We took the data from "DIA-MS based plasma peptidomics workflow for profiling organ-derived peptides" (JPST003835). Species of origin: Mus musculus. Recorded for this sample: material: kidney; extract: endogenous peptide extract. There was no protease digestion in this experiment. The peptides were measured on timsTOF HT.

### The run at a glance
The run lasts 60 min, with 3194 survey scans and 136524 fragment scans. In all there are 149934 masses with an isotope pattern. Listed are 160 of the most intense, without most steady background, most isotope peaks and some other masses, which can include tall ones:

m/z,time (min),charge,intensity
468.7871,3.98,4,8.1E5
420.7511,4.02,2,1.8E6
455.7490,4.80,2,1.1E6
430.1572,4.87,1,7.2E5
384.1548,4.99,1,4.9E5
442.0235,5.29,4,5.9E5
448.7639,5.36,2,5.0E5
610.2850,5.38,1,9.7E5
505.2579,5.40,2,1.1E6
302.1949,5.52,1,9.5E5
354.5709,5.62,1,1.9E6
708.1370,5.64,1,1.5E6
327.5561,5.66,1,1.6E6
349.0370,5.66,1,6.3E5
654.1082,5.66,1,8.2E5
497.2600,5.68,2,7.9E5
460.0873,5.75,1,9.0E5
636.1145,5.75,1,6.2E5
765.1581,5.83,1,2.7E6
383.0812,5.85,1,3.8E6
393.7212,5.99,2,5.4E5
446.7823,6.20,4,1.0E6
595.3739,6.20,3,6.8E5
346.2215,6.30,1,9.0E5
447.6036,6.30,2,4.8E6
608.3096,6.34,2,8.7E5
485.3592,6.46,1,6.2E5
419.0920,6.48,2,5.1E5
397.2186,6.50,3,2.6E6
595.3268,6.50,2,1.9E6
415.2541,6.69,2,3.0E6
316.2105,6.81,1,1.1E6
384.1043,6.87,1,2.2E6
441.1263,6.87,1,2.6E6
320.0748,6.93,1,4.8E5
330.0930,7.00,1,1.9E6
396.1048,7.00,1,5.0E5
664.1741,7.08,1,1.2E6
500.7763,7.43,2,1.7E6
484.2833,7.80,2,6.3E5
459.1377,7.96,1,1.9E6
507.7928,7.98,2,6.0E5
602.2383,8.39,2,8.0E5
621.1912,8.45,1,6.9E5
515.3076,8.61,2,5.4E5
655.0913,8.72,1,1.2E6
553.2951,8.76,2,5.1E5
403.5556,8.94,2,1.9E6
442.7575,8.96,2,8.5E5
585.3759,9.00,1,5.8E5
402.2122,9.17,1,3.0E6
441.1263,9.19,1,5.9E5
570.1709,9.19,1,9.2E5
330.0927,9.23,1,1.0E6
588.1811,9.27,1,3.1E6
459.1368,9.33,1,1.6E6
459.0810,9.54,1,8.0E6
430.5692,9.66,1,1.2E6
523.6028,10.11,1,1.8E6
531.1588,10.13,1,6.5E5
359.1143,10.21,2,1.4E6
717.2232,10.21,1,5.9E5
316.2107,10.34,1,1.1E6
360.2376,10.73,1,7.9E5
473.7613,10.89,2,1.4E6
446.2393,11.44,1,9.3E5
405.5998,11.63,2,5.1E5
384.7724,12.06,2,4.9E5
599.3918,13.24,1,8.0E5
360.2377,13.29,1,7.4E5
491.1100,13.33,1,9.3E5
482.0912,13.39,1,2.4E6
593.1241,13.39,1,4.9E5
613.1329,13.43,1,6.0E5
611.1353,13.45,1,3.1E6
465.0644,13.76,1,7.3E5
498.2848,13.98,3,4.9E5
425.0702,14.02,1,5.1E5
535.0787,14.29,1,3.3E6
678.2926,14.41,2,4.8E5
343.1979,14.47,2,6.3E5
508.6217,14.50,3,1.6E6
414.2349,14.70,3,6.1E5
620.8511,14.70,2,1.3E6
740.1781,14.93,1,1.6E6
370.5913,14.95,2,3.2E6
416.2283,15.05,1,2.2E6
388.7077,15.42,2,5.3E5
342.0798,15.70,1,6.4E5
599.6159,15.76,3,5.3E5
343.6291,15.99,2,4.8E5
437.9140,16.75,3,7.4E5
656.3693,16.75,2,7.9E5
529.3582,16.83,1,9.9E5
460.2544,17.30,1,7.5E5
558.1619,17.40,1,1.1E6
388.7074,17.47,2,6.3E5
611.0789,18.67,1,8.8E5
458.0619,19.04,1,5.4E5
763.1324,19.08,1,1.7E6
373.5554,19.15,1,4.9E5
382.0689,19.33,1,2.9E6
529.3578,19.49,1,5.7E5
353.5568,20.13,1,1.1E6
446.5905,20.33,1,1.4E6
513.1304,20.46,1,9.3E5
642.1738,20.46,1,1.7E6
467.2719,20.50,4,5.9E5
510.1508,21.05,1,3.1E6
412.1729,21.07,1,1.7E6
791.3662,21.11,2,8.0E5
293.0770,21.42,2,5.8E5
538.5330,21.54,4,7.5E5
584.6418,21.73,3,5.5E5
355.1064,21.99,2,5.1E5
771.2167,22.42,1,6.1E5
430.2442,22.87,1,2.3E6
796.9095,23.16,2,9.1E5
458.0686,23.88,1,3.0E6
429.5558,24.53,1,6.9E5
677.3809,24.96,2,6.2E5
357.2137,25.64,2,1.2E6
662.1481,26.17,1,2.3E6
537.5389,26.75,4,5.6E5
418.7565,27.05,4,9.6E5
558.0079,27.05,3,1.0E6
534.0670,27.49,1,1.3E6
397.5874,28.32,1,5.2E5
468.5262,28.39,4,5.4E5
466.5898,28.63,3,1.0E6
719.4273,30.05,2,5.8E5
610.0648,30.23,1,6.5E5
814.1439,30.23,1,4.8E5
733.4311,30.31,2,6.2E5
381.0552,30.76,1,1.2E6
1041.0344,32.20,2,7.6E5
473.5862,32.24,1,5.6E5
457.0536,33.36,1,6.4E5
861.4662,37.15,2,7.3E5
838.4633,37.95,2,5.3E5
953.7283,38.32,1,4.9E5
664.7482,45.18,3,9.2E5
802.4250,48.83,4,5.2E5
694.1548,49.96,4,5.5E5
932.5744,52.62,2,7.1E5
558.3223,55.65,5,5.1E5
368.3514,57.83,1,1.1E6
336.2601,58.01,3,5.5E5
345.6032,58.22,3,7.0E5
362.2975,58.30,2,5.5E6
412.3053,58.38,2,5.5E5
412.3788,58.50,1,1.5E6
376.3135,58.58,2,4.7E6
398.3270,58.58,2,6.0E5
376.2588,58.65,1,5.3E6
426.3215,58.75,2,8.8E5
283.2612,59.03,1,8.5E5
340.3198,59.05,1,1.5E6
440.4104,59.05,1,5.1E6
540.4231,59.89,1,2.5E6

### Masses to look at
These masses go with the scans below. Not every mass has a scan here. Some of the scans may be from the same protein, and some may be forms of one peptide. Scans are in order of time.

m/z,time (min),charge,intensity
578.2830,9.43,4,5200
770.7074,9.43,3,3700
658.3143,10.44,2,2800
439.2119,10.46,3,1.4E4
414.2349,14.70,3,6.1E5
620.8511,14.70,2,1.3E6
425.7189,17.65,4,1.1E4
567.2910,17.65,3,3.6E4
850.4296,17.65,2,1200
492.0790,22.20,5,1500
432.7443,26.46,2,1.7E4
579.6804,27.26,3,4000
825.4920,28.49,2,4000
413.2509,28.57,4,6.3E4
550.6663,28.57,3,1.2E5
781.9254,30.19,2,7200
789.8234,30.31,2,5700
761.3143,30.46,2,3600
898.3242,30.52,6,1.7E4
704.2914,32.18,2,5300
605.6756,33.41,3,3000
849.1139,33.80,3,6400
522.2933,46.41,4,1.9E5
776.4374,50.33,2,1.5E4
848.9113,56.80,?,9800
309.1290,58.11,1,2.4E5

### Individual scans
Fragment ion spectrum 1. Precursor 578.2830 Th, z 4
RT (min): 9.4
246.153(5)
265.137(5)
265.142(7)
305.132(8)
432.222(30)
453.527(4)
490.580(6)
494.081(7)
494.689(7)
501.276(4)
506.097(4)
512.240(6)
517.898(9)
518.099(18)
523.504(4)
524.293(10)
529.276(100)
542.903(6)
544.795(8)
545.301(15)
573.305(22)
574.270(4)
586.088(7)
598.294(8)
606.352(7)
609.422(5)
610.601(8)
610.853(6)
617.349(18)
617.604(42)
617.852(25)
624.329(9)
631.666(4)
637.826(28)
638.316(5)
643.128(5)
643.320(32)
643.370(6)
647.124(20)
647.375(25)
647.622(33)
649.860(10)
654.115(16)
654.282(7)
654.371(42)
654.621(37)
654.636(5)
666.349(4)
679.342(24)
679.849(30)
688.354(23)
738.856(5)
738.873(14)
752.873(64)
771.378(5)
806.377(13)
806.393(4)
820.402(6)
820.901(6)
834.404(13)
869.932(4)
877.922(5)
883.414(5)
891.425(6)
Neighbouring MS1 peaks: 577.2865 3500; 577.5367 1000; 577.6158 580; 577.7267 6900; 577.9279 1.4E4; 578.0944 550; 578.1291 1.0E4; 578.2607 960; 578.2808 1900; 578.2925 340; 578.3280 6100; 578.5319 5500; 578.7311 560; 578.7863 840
Call: SSRRISQVSSGETEYNPGEAR
Est. probability: 0.99
Explained peaks: {"y2": 246.153, "y5^2+": 265.142, "y4": 432.222, "b9^2+": 501.276, "y5-NH3": 512.240, "y5": 529.276, "b10^2+": 544.795, "b11^2+": 573.305, "b12^2+": 637.826, "y6": 643.320, "b13-H2O^2+": 679.342, "b13-NH3^2+": 679.849, "b13^2+": 688.354, "b14^2+": 752.873, "y7": 806.377, "b15^2+": 834.404, "b16^2+": 891.425}

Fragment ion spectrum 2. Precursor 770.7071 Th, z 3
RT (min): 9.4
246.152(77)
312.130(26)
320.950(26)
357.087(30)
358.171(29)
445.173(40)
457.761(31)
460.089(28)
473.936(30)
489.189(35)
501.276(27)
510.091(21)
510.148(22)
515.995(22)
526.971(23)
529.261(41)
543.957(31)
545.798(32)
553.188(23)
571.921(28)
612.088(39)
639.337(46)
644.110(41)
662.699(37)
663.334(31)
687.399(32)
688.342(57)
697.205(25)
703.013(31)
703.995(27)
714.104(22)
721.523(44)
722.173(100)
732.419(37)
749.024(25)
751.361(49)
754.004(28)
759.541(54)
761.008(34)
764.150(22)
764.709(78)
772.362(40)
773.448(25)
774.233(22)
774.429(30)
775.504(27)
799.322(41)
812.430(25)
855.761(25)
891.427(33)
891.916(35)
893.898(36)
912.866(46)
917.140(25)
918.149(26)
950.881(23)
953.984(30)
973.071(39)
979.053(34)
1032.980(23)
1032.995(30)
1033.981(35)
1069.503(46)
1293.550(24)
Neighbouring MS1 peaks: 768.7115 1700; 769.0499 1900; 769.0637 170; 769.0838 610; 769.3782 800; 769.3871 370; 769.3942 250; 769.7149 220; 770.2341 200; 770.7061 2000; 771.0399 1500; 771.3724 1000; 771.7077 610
Same neutral mass as scan 1, in a different charge state and at about the same time. Shared peaks include that scan's b9^2+, b13^2+, b16^2+ and y2.
Call: SSRRISQVSSGETEYNPGEAR
Est. probability: 0.90
Explained peaks: {"y2": 246.152, "y3-NH3": 358.171, "b8^2+": 457.761, "b9^2+": 501.276, "b6": 687.399, "b13^2+": 688.342, "prec-H2O^3+": 764.709, "b16^2+": 891.427, "b19^2+": 1032.980}

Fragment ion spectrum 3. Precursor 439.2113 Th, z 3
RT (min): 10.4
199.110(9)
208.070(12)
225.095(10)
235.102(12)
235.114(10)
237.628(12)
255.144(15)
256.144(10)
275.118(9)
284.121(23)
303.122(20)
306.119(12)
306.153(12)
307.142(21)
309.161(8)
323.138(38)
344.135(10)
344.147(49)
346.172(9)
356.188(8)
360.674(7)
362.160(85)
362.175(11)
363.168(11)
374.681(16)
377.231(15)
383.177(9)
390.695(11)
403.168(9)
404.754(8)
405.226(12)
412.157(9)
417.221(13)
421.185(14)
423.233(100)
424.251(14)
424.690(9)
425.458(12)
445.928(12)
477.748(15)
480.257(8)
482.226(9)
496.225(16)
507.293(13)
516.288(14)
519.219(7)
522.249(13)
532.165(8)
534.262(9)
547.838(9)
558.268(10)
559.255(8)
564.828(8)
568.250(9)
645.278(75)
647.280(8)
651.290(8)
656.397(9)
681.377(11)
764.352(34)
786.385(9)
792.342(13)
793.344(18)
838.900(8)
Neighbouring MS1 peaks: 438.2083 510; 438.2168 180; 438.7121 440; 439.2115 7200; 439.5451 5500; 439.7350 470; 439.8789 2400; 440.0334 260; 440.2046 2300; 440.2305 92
Call: SHHPADFTPAVH
Est. probability: 0.99
Explained peaks: {"b2": 225.095, "y2": 255.144, "int(PAD)": 284.121, "int(HPA)": 306.153, "b6^2+": 323.138, "b3-H2O": 344.147, "int(FTP)": 346.172, "b3": 362.160, "y4-H2O": 405.226, "int(HPAD)": 421.185, "y4": 423.233, "b6": 645.278, "y7": 786.385, "b7": 792.342}

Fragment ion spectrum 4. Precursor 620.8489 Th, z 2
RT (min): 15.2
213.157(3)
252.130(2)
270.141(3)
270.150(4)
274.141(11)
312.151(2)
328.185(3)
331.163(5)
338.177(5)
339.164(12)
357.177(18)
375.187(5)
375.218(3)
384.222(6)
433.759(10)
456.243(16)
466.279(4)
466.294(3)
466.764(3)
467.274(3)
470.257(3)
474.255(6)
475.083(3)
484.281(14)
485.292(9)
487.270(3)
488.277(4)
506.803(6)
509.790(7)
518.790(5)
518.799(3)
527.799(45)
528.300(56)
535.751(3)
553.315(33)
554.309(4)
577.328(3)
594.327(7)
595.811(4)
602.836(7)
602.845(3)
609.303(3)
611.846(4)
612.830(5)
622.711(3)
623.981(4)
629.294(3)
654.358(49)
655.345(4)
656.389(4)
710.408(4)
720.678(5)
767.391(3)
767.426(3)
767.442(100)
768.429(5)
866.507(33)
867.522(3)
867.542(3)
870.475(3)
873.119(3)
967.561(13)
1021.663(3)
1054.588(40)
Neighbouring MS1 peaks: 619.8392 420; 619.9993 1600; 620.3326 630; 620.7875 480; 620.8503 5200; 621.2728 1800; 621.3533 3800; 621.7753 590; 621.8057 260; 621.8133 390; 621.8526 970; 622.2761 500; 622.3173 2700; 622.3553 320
Call: SVSTVLTSKYR
Est. probability: 0.99
Explained peaks: {"b3": 274.141, "y2": 338.177, "b4-H2O": 357.177, "b4": 375.187, "y6-H2O^2+": 375.218, "y6^2+": 384.222, "y7^2+": 433.759, "b5-H2O": 456.243, "y3": 466.279, "b5": 474.255, "y8^2+": 484.281, "y9-H2O^2+": 518.790, "y9^2+": 527.799, "y9^2+ 13C": 528.300, "y4": 553.315, "y10^2+": 577.328, "prec-H2O^2+": 611.846, "y5": 654.358, "y6": 767.442, "y7": 866.507, "y8": 967.561, "y9": 1054.588}

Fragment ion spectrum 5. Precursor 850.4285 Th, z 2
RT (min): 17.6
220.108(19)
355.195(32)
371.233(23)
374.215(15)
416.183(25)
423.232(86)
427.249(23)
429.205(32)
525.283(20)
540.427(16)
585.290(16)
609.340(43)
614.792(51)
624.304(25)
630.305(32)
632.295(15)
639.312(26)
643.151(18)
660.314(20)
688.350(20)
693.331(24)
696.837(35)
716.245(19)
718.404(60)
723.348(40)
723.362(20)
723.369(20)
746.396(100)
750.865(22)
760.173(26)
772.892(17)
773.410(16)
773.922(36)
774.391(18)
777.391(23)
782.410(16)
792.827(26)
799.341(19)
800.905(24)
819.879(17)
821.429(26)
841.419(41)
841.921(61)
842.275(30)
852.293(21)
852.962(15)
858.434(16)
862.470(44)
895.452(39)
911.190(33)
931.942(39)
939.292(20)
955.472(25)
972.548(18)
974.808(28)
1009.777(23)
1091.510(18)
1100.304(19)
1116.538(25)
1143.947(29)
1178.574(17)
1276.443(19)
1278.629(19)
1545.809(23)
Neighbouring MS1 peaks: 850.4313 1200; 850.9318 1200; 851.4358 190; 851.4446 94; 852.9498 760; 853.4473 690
Relative to scan 3, this peptide measures about 384.23 Da heavier. Recurring here: scan 3's y4. Moved by the same mass: that scan's b2 to 609.340 (b6 here), b3 to 746.396 (b7 here).
Call: VTLASHHPADFTPAVH
Est. probability: 0.95
Explained peaks: {"y4": 423.232, "y8^2+": 429.205, "b6": 609.340, "y11^2+": 614.792, "b12-H2O^2+": 630.305, "b12^2+": 639.312, "b14^2+": 723.362, "b7": 746.396, "b15^2+": 772.892, "y15^2+": 800.905, "prec-H2O^2+": 841.419, "prec-NH3^2+": 841.921, "y10": 1091.510}

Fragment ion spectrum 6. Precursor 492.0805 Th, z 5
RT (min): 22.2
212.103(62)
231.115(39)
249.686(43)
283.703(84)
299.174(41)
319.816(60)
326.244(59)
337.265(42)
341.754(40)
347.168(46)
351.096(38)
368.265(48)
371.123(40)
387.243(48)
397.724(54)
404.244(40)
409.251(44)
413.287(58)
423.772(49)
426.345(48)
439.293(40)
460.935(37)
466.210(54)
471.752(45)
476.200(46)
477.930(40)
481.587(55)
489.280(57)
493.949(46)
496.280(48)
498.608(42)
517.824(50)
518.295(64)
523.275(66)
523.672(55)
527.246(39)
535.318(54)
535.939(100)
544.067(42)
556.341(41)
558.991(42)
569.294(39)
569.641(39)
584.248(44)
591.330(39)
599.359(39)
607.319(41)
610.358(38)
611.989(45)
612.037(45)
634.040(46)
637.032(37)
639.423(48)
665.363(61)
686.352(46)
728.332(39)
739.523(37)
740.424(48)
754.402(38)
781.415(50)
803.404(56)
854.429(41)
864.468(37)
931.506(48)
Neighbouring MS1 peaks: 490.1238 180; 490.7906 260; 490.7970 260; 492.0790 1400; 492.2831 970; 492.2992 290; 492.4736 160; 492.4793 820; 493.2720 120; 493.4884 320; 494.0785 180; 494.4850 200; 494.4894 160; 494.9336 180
Call: [+42.0106]-AGKKVLIVYAHQEPKSFNGSLK
Est. probability: 0.90
Explained peaks: {"b3": 299.174, "int(VLI)": 326.244, "y4": 404.244, "b4-H2O": 409.251, "int(GKKV)": 413.287, "y13^3+": 481.587, "y9^2+": 489.280, "b13^3+": 493.949, "y5": 518.295, "y14^3+": 535.939, "b6": 639.423, "y6": 665.363, "y12^2+": 686.352, "b13^2+": 740.424, "y14^2+": 803.404}

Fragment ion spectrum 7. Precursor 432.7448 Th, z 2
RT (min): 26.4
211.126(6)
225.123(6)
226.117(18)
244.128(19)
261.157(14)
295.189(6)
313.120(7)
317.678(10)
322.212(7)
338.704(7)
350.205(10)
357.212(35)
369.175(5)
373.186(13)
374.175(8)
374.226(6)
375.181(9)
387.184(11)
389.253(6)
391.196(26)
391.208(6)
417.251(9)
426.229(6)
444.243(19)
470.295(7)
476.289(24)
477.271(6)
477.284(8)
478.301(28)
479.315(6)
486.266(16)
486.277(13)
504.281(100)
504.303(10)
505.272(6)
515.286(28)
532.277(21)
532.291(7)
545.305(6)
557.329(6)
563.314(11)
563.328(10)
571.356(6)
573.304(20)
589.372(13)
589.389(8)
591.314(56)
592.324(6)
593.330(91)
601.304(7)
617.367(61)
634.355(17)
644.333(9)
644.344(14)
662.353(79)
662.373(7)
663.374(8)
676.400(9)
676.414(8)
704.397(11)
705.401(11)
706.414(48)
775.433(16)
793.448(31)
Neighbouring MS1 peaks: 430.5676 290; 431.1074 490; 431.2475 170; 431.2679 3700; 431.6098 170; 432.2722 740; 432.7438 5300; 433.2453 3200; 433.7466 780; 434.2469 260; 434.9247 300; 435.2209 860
Call: ASLDKFLA
Est. probability: 0.50
Other possibilities: ASLDKFIA (0.50)
Explained peaks for the leading candidate: {"y3": 350.205, "int(LDK)": 357.212, "b4-H2O": 369.175, "b4": 387.184, "int(KFL)": 389.253, "int(DKF)": 391.196, "int(SLDK)": 444.243, "y4": 478.301, "int(LDKF)": 504.281, "b5": 515.286, "y5": 593.330, "a6": 634.355, "b6-H2O": 644.344, "b6": 662.353, "y6": 706.414, "b7": 775.433, "y7": 793.448}

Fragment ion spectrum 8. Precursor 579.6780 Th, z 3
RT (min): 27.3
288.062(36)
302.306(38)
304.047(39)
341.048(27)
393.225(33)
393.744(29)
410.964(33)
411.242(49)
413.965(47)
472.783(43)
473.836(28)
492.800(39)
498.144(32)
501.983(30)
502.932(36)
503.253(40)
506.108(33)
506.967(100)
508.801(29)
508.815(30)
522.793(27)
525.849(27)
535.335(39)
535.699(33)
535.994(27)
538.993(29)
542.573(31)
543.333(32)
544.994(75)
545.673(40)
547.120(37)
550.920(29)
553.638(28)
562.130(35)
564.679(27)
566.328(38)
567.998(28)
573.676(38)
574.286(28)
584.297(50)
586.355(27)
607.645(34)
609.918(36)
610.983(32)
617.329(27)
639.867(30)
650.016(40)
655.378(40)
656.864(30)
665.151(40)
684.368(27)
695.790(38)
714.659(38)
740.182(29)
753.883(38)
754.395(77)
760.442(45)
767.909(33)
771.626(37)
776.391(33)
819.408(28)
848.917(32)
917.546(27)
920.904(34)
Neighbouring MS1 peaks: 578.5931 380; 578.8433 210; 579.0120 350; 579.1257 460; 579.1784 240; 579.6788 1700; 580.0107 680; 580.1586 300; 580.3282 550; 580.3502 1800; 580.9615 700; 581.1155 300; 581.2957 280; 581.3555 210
Call: AHKLRVDPVNFKLLS
Est. probability: 0.60
Explained peaks: {"b9^2+": 508.801, "y10^2+": 566.328, "prec-H2O^3+": 573.676, "b8": 917.546}

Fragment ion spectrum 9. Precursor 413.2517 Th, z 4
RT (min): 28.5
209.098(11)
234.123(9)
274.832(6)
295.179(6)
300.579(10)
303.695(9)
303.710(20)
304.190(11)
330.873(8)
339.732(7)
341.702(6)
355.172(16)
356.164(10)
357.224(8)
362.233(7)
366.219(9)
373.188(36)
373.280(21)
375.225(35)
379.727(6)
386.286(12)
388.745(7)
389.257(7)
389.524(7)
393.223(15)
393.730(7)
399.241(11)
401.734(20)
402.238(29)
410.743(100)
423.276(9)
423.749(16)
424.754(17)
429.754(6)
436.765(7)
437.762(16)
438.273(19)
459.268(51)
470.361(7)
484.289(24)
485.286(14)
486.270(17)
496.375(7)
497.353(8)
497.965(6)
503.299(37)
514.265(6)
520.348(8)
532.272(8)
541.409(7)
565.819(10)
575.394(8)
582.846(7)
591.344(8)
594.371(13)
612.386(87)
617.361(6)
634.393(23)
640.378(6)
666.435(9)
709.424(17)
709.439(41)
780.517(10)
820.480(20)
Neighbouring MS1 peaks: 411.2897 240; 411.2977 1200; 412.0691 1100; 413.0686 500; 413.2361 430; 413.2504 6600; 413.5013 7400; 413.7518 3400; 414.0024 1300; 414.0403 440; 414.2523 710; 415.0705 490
Call: AHKLRVDPVNFKLL
Est. probability: 0.90
Explained peaks: {"b5-NH3^2+": 295.179, "b5^2+": 303.695, "y3": 373.280, "int(FKL)": 389.257, "b7-H2O^2+": 401.734, "b7^2+": 410.743, "b8^2+": 459.268, "int(LRVD)": 484.289, "int(KLRV)": 497.353, "int(NFKL)": 503.299, "y4": 520.348, "b10^2+": 565.819, "y5-NH3": 617.361, "y5": 634.393, "b7": 820.480}

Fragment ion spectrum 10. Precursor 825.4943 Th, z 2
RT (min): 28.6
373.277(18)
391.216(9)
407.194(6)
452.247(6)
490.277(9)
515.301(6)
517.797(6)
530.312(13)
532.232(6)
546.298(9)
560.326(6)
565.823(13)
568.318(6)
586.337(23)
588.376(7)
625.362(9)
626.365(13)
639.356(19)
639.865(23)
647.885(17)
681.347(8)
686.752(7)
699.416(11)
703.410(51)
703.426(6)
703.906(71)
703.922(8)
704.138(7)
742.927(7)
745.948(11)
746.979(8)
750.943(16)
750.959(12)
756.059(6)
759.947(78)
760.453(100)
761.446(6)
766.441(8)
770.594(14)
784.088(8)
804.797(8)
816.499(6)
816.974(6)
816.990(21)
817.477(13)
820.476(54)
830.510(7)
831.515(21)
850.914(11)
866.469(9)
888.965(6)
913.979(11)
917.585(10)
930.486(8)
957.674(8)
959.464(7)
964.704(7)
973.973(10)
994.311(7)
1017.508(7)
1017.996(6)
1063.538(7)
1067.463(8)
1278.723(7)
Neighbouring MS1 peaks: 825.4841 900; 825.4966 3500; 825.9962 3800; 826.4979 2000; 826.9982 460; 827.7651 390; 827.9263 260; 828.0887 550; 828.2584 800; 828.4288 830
Same neutral mass as scan 9, at another charge and at about the same time. Recurring here: scan 9's b7, b10^2+ and y3.
Call: AHKLRVDPVNFKLL
Est. probability: 0.90
Explained peaks: {"y3": 373.277, "b10^2+": 565.823, "b5-H2O": 588.376, "b11^2+": 639.356, "int(PVNFKL)": 699.416, "b12^2+": 703.410, "b12^2+ 13C": 703.906, "b13-H2O^2+": 750.943, "b13^2+": 759.947, "b13^2+ 13C": 760.453, "b7": 820.476, "y7": 830.510}

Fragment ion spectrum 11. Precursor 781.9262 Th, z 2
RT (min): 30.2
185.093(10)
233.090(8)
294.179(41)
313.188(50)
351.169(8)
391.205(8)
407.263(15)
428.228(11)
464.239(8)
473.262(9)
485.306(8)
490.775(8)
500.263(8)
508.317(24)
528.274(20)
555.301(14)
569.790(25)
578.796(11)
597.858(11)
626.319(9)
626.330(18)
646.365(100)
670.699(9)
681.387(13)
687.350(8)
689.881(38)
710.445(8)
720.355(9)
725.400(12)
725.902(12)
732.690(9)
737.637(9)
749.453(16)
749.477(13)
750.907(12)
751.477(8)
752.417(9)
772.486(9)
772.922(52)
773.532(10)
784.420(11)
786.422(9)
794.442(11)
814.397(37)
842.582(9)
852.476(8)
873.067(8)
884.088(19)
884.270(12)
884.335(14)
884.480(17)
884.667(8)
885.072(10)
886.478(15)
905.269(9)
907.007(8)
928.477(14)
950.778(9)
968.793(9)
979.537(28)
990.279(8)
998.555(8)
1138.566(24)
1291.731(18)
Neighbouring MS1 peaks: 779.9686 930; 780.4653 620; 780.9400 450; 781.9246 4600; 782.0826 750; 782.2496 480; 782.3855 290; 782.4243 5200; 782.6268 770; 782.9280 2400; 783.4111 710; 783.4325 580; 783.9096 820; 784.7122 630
Call: [+42.0106]-AASPSKTEIQTIFK
Est. probability: 0.99
Explained peaks: {"b2": 185.093, "y2": 294.179, "int(PSK)": 313.188, "b4-H2O": 351.169, "y3": 407.263, "b9^2+": 464.239, "y4": 508.317, "b10^2+": 528.274, "b11-H2O^2+": 569.790, "b11^2+": 578.796, "b12-H2O^2+": 626.330, "y11^2+": 646.365, "y12^2+": 689.881, "y13^2+": 725.400, "y13^2+ 13C": 725.902, "y6": 749.453, "prec-H2O^2+": 772.922, "b8": 814.397, "y8": 979.537, "b11-H2O": 1138.566, "y11": 1291.731}

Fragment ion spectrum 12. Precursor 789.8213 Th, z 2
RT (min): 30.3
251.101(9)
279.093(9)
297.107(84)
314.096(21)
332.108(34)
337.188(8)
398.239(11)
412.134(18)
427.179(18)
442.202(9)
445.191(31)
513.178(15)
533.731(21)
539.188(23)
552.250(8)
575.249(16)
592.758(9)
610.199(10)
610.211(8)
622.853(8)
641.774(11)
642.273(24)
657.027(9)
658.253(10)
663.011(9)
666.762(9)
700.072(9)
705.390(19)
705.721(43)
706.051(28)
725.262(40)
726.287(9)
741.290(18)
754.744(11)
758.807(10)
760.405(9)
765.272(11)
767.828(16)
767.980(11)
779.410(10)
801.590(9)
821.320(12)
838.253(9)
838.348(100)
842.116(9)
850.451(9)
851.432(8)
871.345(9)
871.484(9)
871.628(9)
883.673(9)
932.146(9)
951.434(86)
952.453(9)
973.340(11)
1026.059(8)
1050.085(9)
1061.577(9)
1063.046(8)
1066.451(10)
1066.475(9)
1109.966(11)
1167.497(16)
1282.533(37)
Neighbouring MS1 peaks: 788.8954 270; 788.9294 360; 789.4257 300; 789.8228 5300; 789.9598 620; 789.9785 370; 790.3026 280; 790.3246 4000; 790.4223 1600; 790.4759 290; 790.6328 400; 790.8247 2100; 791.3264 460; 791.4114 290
Call: GNDDHWIIDTDYD
Est. probability: 0.99
Explained peaks: {"y2-H2O": 279.093, "y2": 297.107, "int(DTD-H2O)": 314.096, "int(DTD)": 332.108, "y3": 412.134, "int(IDTD)": 445.191, "y4": 513.178, "b9^2+": 533.731, "b5": 539.188, "b10-H2O^2+": 575.249, "y5-H2O": 610.199, "b11^2+": 641.774, "b6": 725.262, "y6": 741.290, "b7-NH3": 821.320, "b7": 838.348, "b8": 951.434, "b9": 1066.451, "b10": 1167.497, "b11": 1282.533}

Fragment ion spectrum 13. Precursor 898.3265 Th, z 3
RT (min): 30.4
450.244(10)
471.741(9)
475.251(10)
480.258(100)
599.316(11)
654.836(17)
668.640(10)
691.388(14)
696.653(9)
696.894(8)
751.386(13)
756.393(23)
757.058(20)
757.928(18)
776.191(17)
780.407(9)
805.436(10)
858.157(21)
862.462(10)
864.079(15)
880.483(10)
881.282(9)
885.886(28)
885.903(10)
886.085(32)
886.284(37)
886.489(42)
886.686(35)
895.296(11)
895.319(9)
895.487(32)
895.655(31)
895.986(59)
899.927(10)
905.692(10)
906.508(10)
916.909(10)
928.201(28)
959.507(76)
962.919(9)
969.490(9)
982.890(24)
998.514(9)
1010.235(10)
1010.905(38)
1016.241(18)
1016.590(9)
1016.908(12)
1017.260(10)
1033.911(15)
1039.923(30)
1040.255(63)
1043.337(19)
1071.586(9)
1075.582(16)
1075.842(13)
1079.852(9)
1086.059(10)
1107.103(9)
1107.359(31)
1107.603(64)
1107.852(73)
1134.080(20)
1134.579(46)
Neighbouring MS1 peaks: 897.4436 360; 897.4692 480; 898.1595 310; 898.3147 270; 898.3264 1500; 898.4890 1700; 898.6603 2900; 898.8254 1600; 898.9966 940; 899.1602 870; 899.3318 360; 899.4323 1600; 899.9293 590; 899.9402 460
Call: none found

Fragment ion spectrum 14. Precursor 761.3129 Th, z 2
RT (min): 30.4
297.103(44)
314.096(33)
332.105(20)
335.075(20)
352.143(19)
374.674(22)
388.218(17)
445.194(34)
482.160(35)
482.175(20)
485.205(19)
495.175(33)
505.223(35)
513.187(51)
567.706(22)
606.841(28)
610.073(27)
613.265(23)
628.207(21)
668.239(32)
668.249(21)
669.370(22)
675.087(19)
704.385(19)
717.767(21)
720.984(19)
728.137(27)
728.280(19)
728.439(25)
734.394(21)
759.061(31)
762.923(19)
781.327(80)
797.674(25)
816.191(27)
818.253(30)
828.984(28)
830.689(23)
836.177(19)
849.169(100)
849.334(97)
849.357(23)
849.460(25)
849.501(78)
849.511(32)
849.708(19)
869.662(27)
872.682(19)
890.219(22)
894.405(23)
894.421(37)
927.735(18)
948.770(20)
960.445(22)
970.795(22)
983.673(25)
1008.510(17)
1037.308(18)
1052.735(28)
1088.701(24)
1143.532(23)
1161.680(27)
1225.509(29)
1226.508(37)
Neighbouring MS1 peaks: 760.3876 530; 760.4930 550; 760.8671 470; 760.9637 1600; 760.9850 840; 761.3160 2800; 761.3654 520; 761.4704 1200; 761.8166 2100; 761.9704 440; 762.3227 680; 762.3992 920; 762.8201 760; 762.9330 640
Relative to scan 12, the neutral mass is about 57.02 Da lighter. The peaks in common include that scan's y2 and y4. Moved by the same mass, divided by the ion's charge: scan 12's b5 to 482.160 (b4 here), b6 to 668.239 (b5 here), b7 to 781.327 (b6 here), b8 to 894.405 (b7 here), b9^2+ to 505.223 (b8^2+ here).
Call: NDDHWIIDTDYD
Est. probability: 0.99
Explained peaks: {"y2": 297.103, "int(DTD-H2O)": 314.096, "int(DTD)": 332.105, "int(IDTD)": 445.194, "b4": 482.160, "y4-H2O": 495.175, "b8^2+": 505.223, "y4": 513.187, "b10^2+": 613.265, "y5": 628.207, "b5": 668.239, "b6": 781.327, "b7": 894.405, "b10": 1225.509, "b10 13C": 1226.508}

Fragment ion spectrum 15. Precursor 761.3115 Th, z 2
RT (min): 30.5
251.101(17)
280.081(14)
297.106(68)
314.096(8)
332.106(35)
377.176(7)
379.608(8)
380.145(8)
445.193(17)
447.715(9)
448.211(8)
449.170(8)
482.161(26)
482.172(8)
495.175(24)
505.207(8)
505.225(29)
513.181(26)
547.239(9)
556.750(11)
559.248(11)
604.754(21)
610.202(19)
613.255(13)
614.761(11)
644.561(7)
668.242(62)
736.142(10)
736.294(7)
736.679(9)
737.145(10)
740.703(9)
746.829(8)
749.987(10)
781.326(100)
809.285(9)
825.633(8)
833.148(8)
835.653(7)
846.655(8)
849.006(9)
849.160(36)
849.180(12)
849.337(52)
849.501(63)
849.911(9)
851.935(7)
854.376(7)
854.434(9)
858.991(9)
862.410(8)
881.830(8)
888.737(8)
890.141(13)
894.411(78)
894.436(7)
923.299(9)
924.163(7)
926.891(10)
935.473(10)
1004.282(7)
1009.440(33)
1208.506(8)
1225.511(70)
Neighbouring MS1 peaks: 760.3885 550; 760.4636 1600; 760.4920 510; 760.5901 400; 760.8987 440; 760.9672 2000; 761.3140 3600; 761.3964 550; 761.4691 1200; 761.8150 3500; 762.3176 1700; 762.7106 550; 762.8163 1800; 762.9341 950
Same precursor as scan 14 and at about the same time. Recurring here: that scan's b5, b6, b7, b8^2+, b10, b10^2+, y2 and y4.
Call: NDDHWIIDTDYD
Est. probability: 0.99
Explained peaks: {"y2": 297.106, "int(DTD-H2O)": 314.096, "int(DTD)": 332.106, "int(TDY)": 380.145, "int(IDTD)": 445.193, "b7^2+": 447.715, "b4": 482.161, "y4-H2O": 495.175, "b8^2+": 505.225, "y4": 513.181, "b9-NH3^2+": 547.239, "b10-NH3^2+": 604.754, "y5-H2O": 610.202, "b10^2+": 613.255, "b5": 668.242, "b6": 781.326, "y7": 854.376, "b7": 894.411, "b8": 1009.440, "b10-NH3": 1208.506, "b10": 1225.511}

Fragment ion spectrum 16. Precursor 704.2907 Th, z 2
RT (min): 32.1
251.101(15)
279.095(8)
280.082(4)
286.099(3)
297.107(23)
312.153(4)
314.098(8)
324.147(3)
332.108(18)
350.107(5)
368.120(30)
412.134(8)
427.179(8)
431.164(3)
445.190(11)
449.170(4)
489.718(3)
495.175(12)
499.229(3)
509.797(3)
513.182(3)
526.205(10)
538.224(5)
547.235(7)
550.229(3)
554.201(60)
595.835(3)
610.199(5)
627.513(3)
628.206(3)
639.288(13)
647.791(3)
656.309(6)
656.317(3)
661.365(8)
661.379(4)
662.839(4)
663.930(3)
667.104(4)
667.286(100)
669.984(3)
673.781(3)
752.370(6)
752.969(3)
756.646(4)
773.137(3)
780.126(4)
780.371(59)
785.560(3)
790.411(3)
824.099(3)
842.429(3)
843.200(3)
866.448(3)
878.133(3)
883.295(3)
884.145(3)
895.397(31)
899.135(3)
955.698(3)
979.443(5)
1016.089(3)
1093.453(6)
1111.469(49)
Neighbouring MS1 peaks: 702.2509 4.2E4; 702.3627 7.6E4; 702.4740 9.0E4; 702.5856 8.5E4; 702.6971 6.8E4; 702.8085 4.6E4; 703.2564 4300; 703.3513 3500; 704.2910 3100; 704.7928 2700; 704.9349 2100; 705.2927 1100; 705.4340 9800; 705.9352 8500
Compared with scan 15, the neutral mass is about 114.04 Da lighter. The peaks in common include that scan's y2 and y4. Shifted by that mass: that scan's b4 to 368.120 (b3 here), b5 to 554.201 (b4 here), b6 to 667.286 (b5 here), b7 to 780.371 (b6 here), b8 to 895.397 (b7 here).
Call: DDHWIIDTDYD
Est. probability: 0.99
Explained peaks: {"y2-H2O": 279.095, "y2": 297.107, "int(DTD-H2O)": 314.098, "int(HW)": 324.147, "int(DTD)": 332.108, "b3-H2O": 350.107, "b3": 368.120, "y3": 412.134, "int(IDTD)": 445.190, "b8-H2O^2+": 489.718, "y4-H2O": 495.175, "y4": 513.182, "a4": 526.205, "b9-H2O^2+": 547.235, "b4": 554.201, "y5-H2O": 610.199, "y5": 628.206, "a5": 639.288, "b5": 667.286, "a6": 752.370, "b6": 780.371, "b7": 895.397, "b9-H2O": 1093.453, "b9": 1111.469}

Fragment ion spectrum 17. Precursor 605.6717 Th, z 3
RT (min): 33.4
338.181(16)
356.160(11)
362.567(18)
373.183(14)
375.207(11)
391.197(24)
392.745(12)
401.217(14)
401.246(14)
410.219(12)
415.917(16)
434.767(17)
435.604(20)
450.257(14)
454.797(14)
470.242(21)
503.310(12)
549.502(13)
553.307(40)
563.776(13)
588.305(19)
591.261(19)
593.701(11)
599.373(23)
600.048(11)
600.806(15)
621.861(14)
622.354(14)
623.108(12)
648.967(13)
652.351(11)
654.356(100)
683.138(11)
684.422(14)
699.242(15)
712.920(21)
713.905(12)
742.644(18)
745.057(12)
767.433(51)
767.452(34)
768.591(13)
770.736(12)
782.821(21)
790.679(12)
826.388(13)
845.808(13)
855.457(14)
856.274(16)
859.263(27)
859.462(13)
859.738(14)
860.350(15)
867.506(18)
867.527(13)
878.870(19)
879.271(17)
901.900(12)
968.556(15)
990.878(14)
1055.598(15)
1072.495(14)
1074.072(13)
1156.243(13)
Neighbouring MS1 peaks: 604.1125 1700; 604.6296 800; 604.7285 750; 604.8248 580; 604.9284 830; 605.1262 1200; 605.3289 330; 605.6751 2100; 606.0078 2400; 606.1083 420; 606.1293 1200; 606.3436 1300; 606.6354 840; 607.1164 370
Call: DKFLASVSTVLTSKYR
Est. probability: 0.45
Other possibilities: DKFIASVSTVLTSKYR (0.45)
Explained peaks for the leading candidate: {"y2": 338.181, "b3-H2O": 373.183, "b3": 391.197, "y4": 553.307, "y5": 654.356, "y6": 767.433}

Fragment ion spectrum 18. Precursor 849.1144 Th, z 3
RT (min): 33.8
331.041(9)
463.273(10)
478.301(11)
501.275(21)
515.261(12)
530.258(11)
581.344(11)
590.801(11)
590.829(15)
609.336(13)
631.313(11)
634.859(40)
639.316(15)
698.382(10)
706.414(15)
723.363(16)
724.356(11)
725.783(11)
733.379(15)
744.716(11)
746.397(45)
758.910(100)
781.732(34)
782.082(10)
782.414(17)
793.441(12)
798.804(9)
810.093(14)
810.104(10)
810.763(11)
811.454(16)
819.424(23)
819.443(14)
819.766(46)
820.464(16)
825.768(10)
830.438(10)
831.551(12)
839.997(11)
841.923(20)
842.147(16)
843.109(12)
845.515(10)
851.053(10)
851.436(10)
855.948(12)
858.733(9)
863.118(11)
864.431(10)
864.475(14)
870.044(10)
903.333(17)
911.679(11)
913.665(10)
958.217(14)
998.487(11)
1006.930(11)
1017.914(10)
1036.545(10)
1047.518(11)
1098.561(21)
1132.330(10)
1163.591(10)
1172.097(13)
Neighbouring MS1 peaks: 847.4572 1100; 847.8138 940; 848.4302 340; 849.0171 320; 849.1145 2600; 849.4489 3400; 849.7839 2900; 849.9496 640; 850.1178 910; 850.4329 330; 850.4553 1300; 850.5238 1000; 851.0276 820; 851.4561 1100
Call: VTLASHHPADFTPAVHASLDKFLA
Est. probability: 0.50
Other possibilities: VTLASHHPADFTPAVHASLDKFIA (0.50)
Explained peaks for the leading candidate: {"y4": 478.301, "y9^2+": 501.275, "b10^2+": 515.261, "a6": 581.344, "b6": 609.336, "y12^2+": 634.859, "b12^2+": 639.316, "y6": 706.414, "b14^2+": 723.363, "y21^3+": 744.716, "b7": 746.397, "y14^2+": 758.910, "y7": 793.441, "prec-H2O^3+": 843.109, "y8": 864.475, "b21^2+": 1098.561, "b22-NH3^2+": 1163.591, "b22^2+": 1172.097}

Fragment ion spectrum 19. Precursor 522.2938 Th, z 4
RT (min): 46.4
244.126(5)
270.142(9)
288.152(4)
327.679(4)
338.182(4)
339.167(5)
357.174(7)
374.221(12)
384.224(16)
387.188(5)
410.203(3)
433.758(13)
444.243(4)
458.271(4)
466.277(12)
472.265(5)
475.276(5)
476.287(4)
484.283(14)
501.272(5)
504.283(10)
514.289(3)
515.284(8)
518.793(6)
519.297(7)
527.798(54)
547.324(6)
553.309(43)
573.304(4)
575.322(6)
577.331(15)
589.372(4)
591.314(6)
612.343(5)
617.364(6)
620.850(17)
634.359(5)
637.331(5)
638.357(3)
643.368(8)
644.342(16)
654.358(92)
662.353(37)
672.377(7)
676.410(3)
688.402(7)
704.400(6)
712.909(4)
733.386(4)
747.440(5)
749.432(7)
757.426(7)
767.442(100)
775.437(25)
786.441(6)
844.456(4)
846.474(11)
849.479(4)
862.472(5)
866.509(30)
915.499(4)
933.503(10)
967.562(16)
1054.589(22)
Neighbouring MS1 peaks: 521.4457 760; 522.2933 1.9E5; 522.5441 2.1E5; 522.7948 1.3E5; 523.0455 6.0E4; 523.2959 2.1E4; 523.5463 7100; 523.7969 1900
Call: ASLDKFLASVSTVLTSKYR
Est. probability: 0.50
Other possibilities: ASLDKFIASVSTVLTSKYR (0.50)
Explained peaks for the leading candidate: {"y5^2+": 327.679, "y2": 338.182, "y6^2+": 384.224, "b4": 387.188, "y7^2+": 433.758, "int(SLDK)": 444.243, "y3": 466.277, "y8-H2O^2+": 475.276, "y8^2+": 484.283, "int(LDKF)": 504.283, "b5": 515.284, "y9-H2O^2+": 518.793, "y9-H2O^2+ 13C": 519.297, "y9^2+": 527.798, "y4": 553.309, "y10^2+": 577.331, "y11^2+": 620.850, "a6": 634.359, "y5-NH3": 637.331, "y17^3+": 643.368, "b6-H2O": 644.342, "y5": 654.358, "b6": 662.353, "y18^3+": 672.377, "y13-NH3^2+": 704.400, "y13^2+": 712.909, "a7": 747.440, "y6-H2O": 749.432, "b7-H2O": 757.426, "y6": 767.442, "b7": 775.437, "y14^2+": 786.441, "b8": 846.474, "y7-NH3": 849.479, "y7": 866.509, "b9-H2O": 915.499, "b9": 933.503, "y8": 967.562, "y9": 1054.589}

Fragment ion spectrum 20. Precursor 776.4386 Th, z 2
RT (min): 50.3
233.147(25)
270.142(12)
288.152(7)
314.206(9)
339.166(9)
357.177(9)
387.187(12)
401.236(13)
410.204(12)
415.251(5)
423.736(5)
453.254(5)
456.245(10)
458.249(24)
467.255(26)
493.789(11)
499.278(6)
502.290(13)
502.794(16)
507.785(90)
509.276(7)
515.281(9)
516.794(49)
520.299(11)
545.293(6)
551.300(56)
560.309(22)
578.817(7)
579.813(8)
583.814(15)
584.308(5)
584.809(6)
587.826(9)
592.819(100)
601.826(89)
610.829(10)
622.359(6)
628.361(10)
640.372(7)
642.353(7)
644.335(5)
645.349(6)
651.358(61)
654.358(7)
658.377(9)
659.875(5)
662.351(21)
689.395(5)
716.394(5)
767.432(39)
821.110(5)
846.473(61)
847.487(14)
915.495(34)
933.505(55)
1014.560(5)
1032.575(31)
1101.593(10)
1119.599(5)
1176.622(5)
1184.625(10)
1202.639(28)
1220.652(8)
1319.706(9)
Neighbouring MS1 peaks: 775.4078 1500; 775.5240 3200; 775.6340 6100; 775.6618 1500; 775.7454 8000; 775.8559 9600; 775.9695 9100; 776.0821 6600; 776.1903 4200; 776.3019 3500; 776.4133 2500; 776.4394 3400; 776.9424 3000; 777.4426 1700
Call: ASLDKFLASVSTVLT
Est. probability: 0.50
Other possibilities: ASLDKFIASVSTVLT (0.50)
Explained peaks for the leading candidate: {"y2": 233.147, "int(VST)": 288.152, "y3-H2O": 314.206, "b4": 387.187, "int(STVL)": 401.236, "y4-H2O": 415.251, "b8^2+": 423.736, "b9-H2O^2+": 458.249, "b9^2+": 467.255, "y5-H2O": 502.290, "b10-H2O^2+": 507.785, "b5": 515.281, "b10^2+": 516.794, "y5": 520.299, "b11-H2O^2+": 551.300, "b11^2+": 560.309, "b12-H2O^2+": 601.826, "b12^2+": 610.829, "b6-H2O": 644.335, "b13-H2O^2+": 651.358, "b6": 662.351, "prec-H2O^2+": 767.432, "b8": 846.473, "b9-H2O": 915.495, "b9": 933.505, "b10-H2O": 1014.560, "b10": 1032.575, "b11-H2O": 1101.593, "b11": 1119.599, "b12-H2O": 1202.639, "b12": 1220.652, "b13": 1319.706}

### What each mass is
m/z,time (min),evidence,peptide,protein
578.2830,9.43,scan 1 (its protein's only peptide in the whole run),SSRRISQVSSGETEYNPGEAR,Nbeal2 (rests on one peptide)
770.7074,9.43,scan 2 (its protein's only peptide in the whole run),SSRRISQVSSGETEYNPGEAR,Nbeal2 (rests on one peptide)
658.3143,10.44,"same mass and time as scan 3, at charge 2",SHHPADFTPAVH,Hba (or a close relative)
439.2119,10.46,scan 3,SHHPADFTPAVH,Hba (or a close relative)
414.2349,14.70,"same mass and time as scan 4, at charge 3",SVSTVLTSKYR,Hba (or a close relative)
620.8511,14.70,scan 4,SVSTVLTSKYR,Hba (or a close relative)
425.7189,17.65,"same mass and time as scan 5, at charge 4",VTLASHHPADFTPAVH,Hba (or a close relative)
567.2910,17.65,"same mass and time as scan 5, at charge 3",VTLASHHPADFTPAVH,Hba (or a close relative)
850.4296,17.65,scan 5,VTLASHHPADFTPAVH,Hba (or a close relative)
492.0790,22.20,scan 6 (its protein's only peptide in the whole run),[+42.0106]-AGKKVLIVYAHQEPKSFNGSLK,Nqo2 (rests on one peptide)
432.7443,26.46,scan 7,ASLDKFLA (I or L uncertain),Hba (or a close relative)
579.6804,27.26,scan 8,AHKLRVDPVNFKLLS (uncertain),"Hba (or a close relative), if the peptide is right"
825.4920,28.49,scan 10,AHKLRVDPVNFKLL,Hba (or a close relative)
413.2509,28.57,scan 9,AHKLRVDPVNFKLL,Hba (or a close relative)
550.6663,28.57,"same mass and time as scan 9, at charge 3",AHKLRVDPVNFKLL,Hba (or a close relative)
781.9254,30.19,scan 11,[+42.0106]-AASPSKTEIQTIFK,Arfgap2
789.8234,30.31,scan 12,GNDDHWIIDTDYD,Rbp4
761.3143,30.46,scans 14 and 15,NDDHWIIDTDYD,Rbp4
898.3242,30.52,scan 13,not assigned,-
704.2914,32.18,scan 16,DDHWIIDTDYD,Rbp4
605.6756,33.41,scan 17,DKFLASVSTVLTSKYR (I or L uncertain),Hba (or a close relative)
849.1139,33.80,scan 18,VTLASHHPADFTPAVHASLDKFLA (I or L uncertain),Hba (or a close relative)
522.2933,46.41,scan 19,ASLDKFLASVSTVLTSKYR (I or L uncertain),Hba (or a close relative)
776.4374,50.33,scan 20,ASLDKFLASVSTVLT (I or L uncertain),Hba (or a close relative)
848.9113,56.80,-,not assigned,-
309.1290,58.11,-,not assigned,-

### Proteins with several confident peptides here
- Scans 3, 4, 5, 7, 9, 10, 17, 18, 19 and 20: 9 peptides of Hemoglobin subunit alpha (Hba, P01942). These scans cover residues 89-102 and 108-142 of its 142 residues. Scan 8 may belong here too.
- Scans 12, 14, 15 and 16: 3 peptides of Retinol-binding protein 4 (Rbp4, Q00724). These scans cover residues 118-130 of its 201 residues.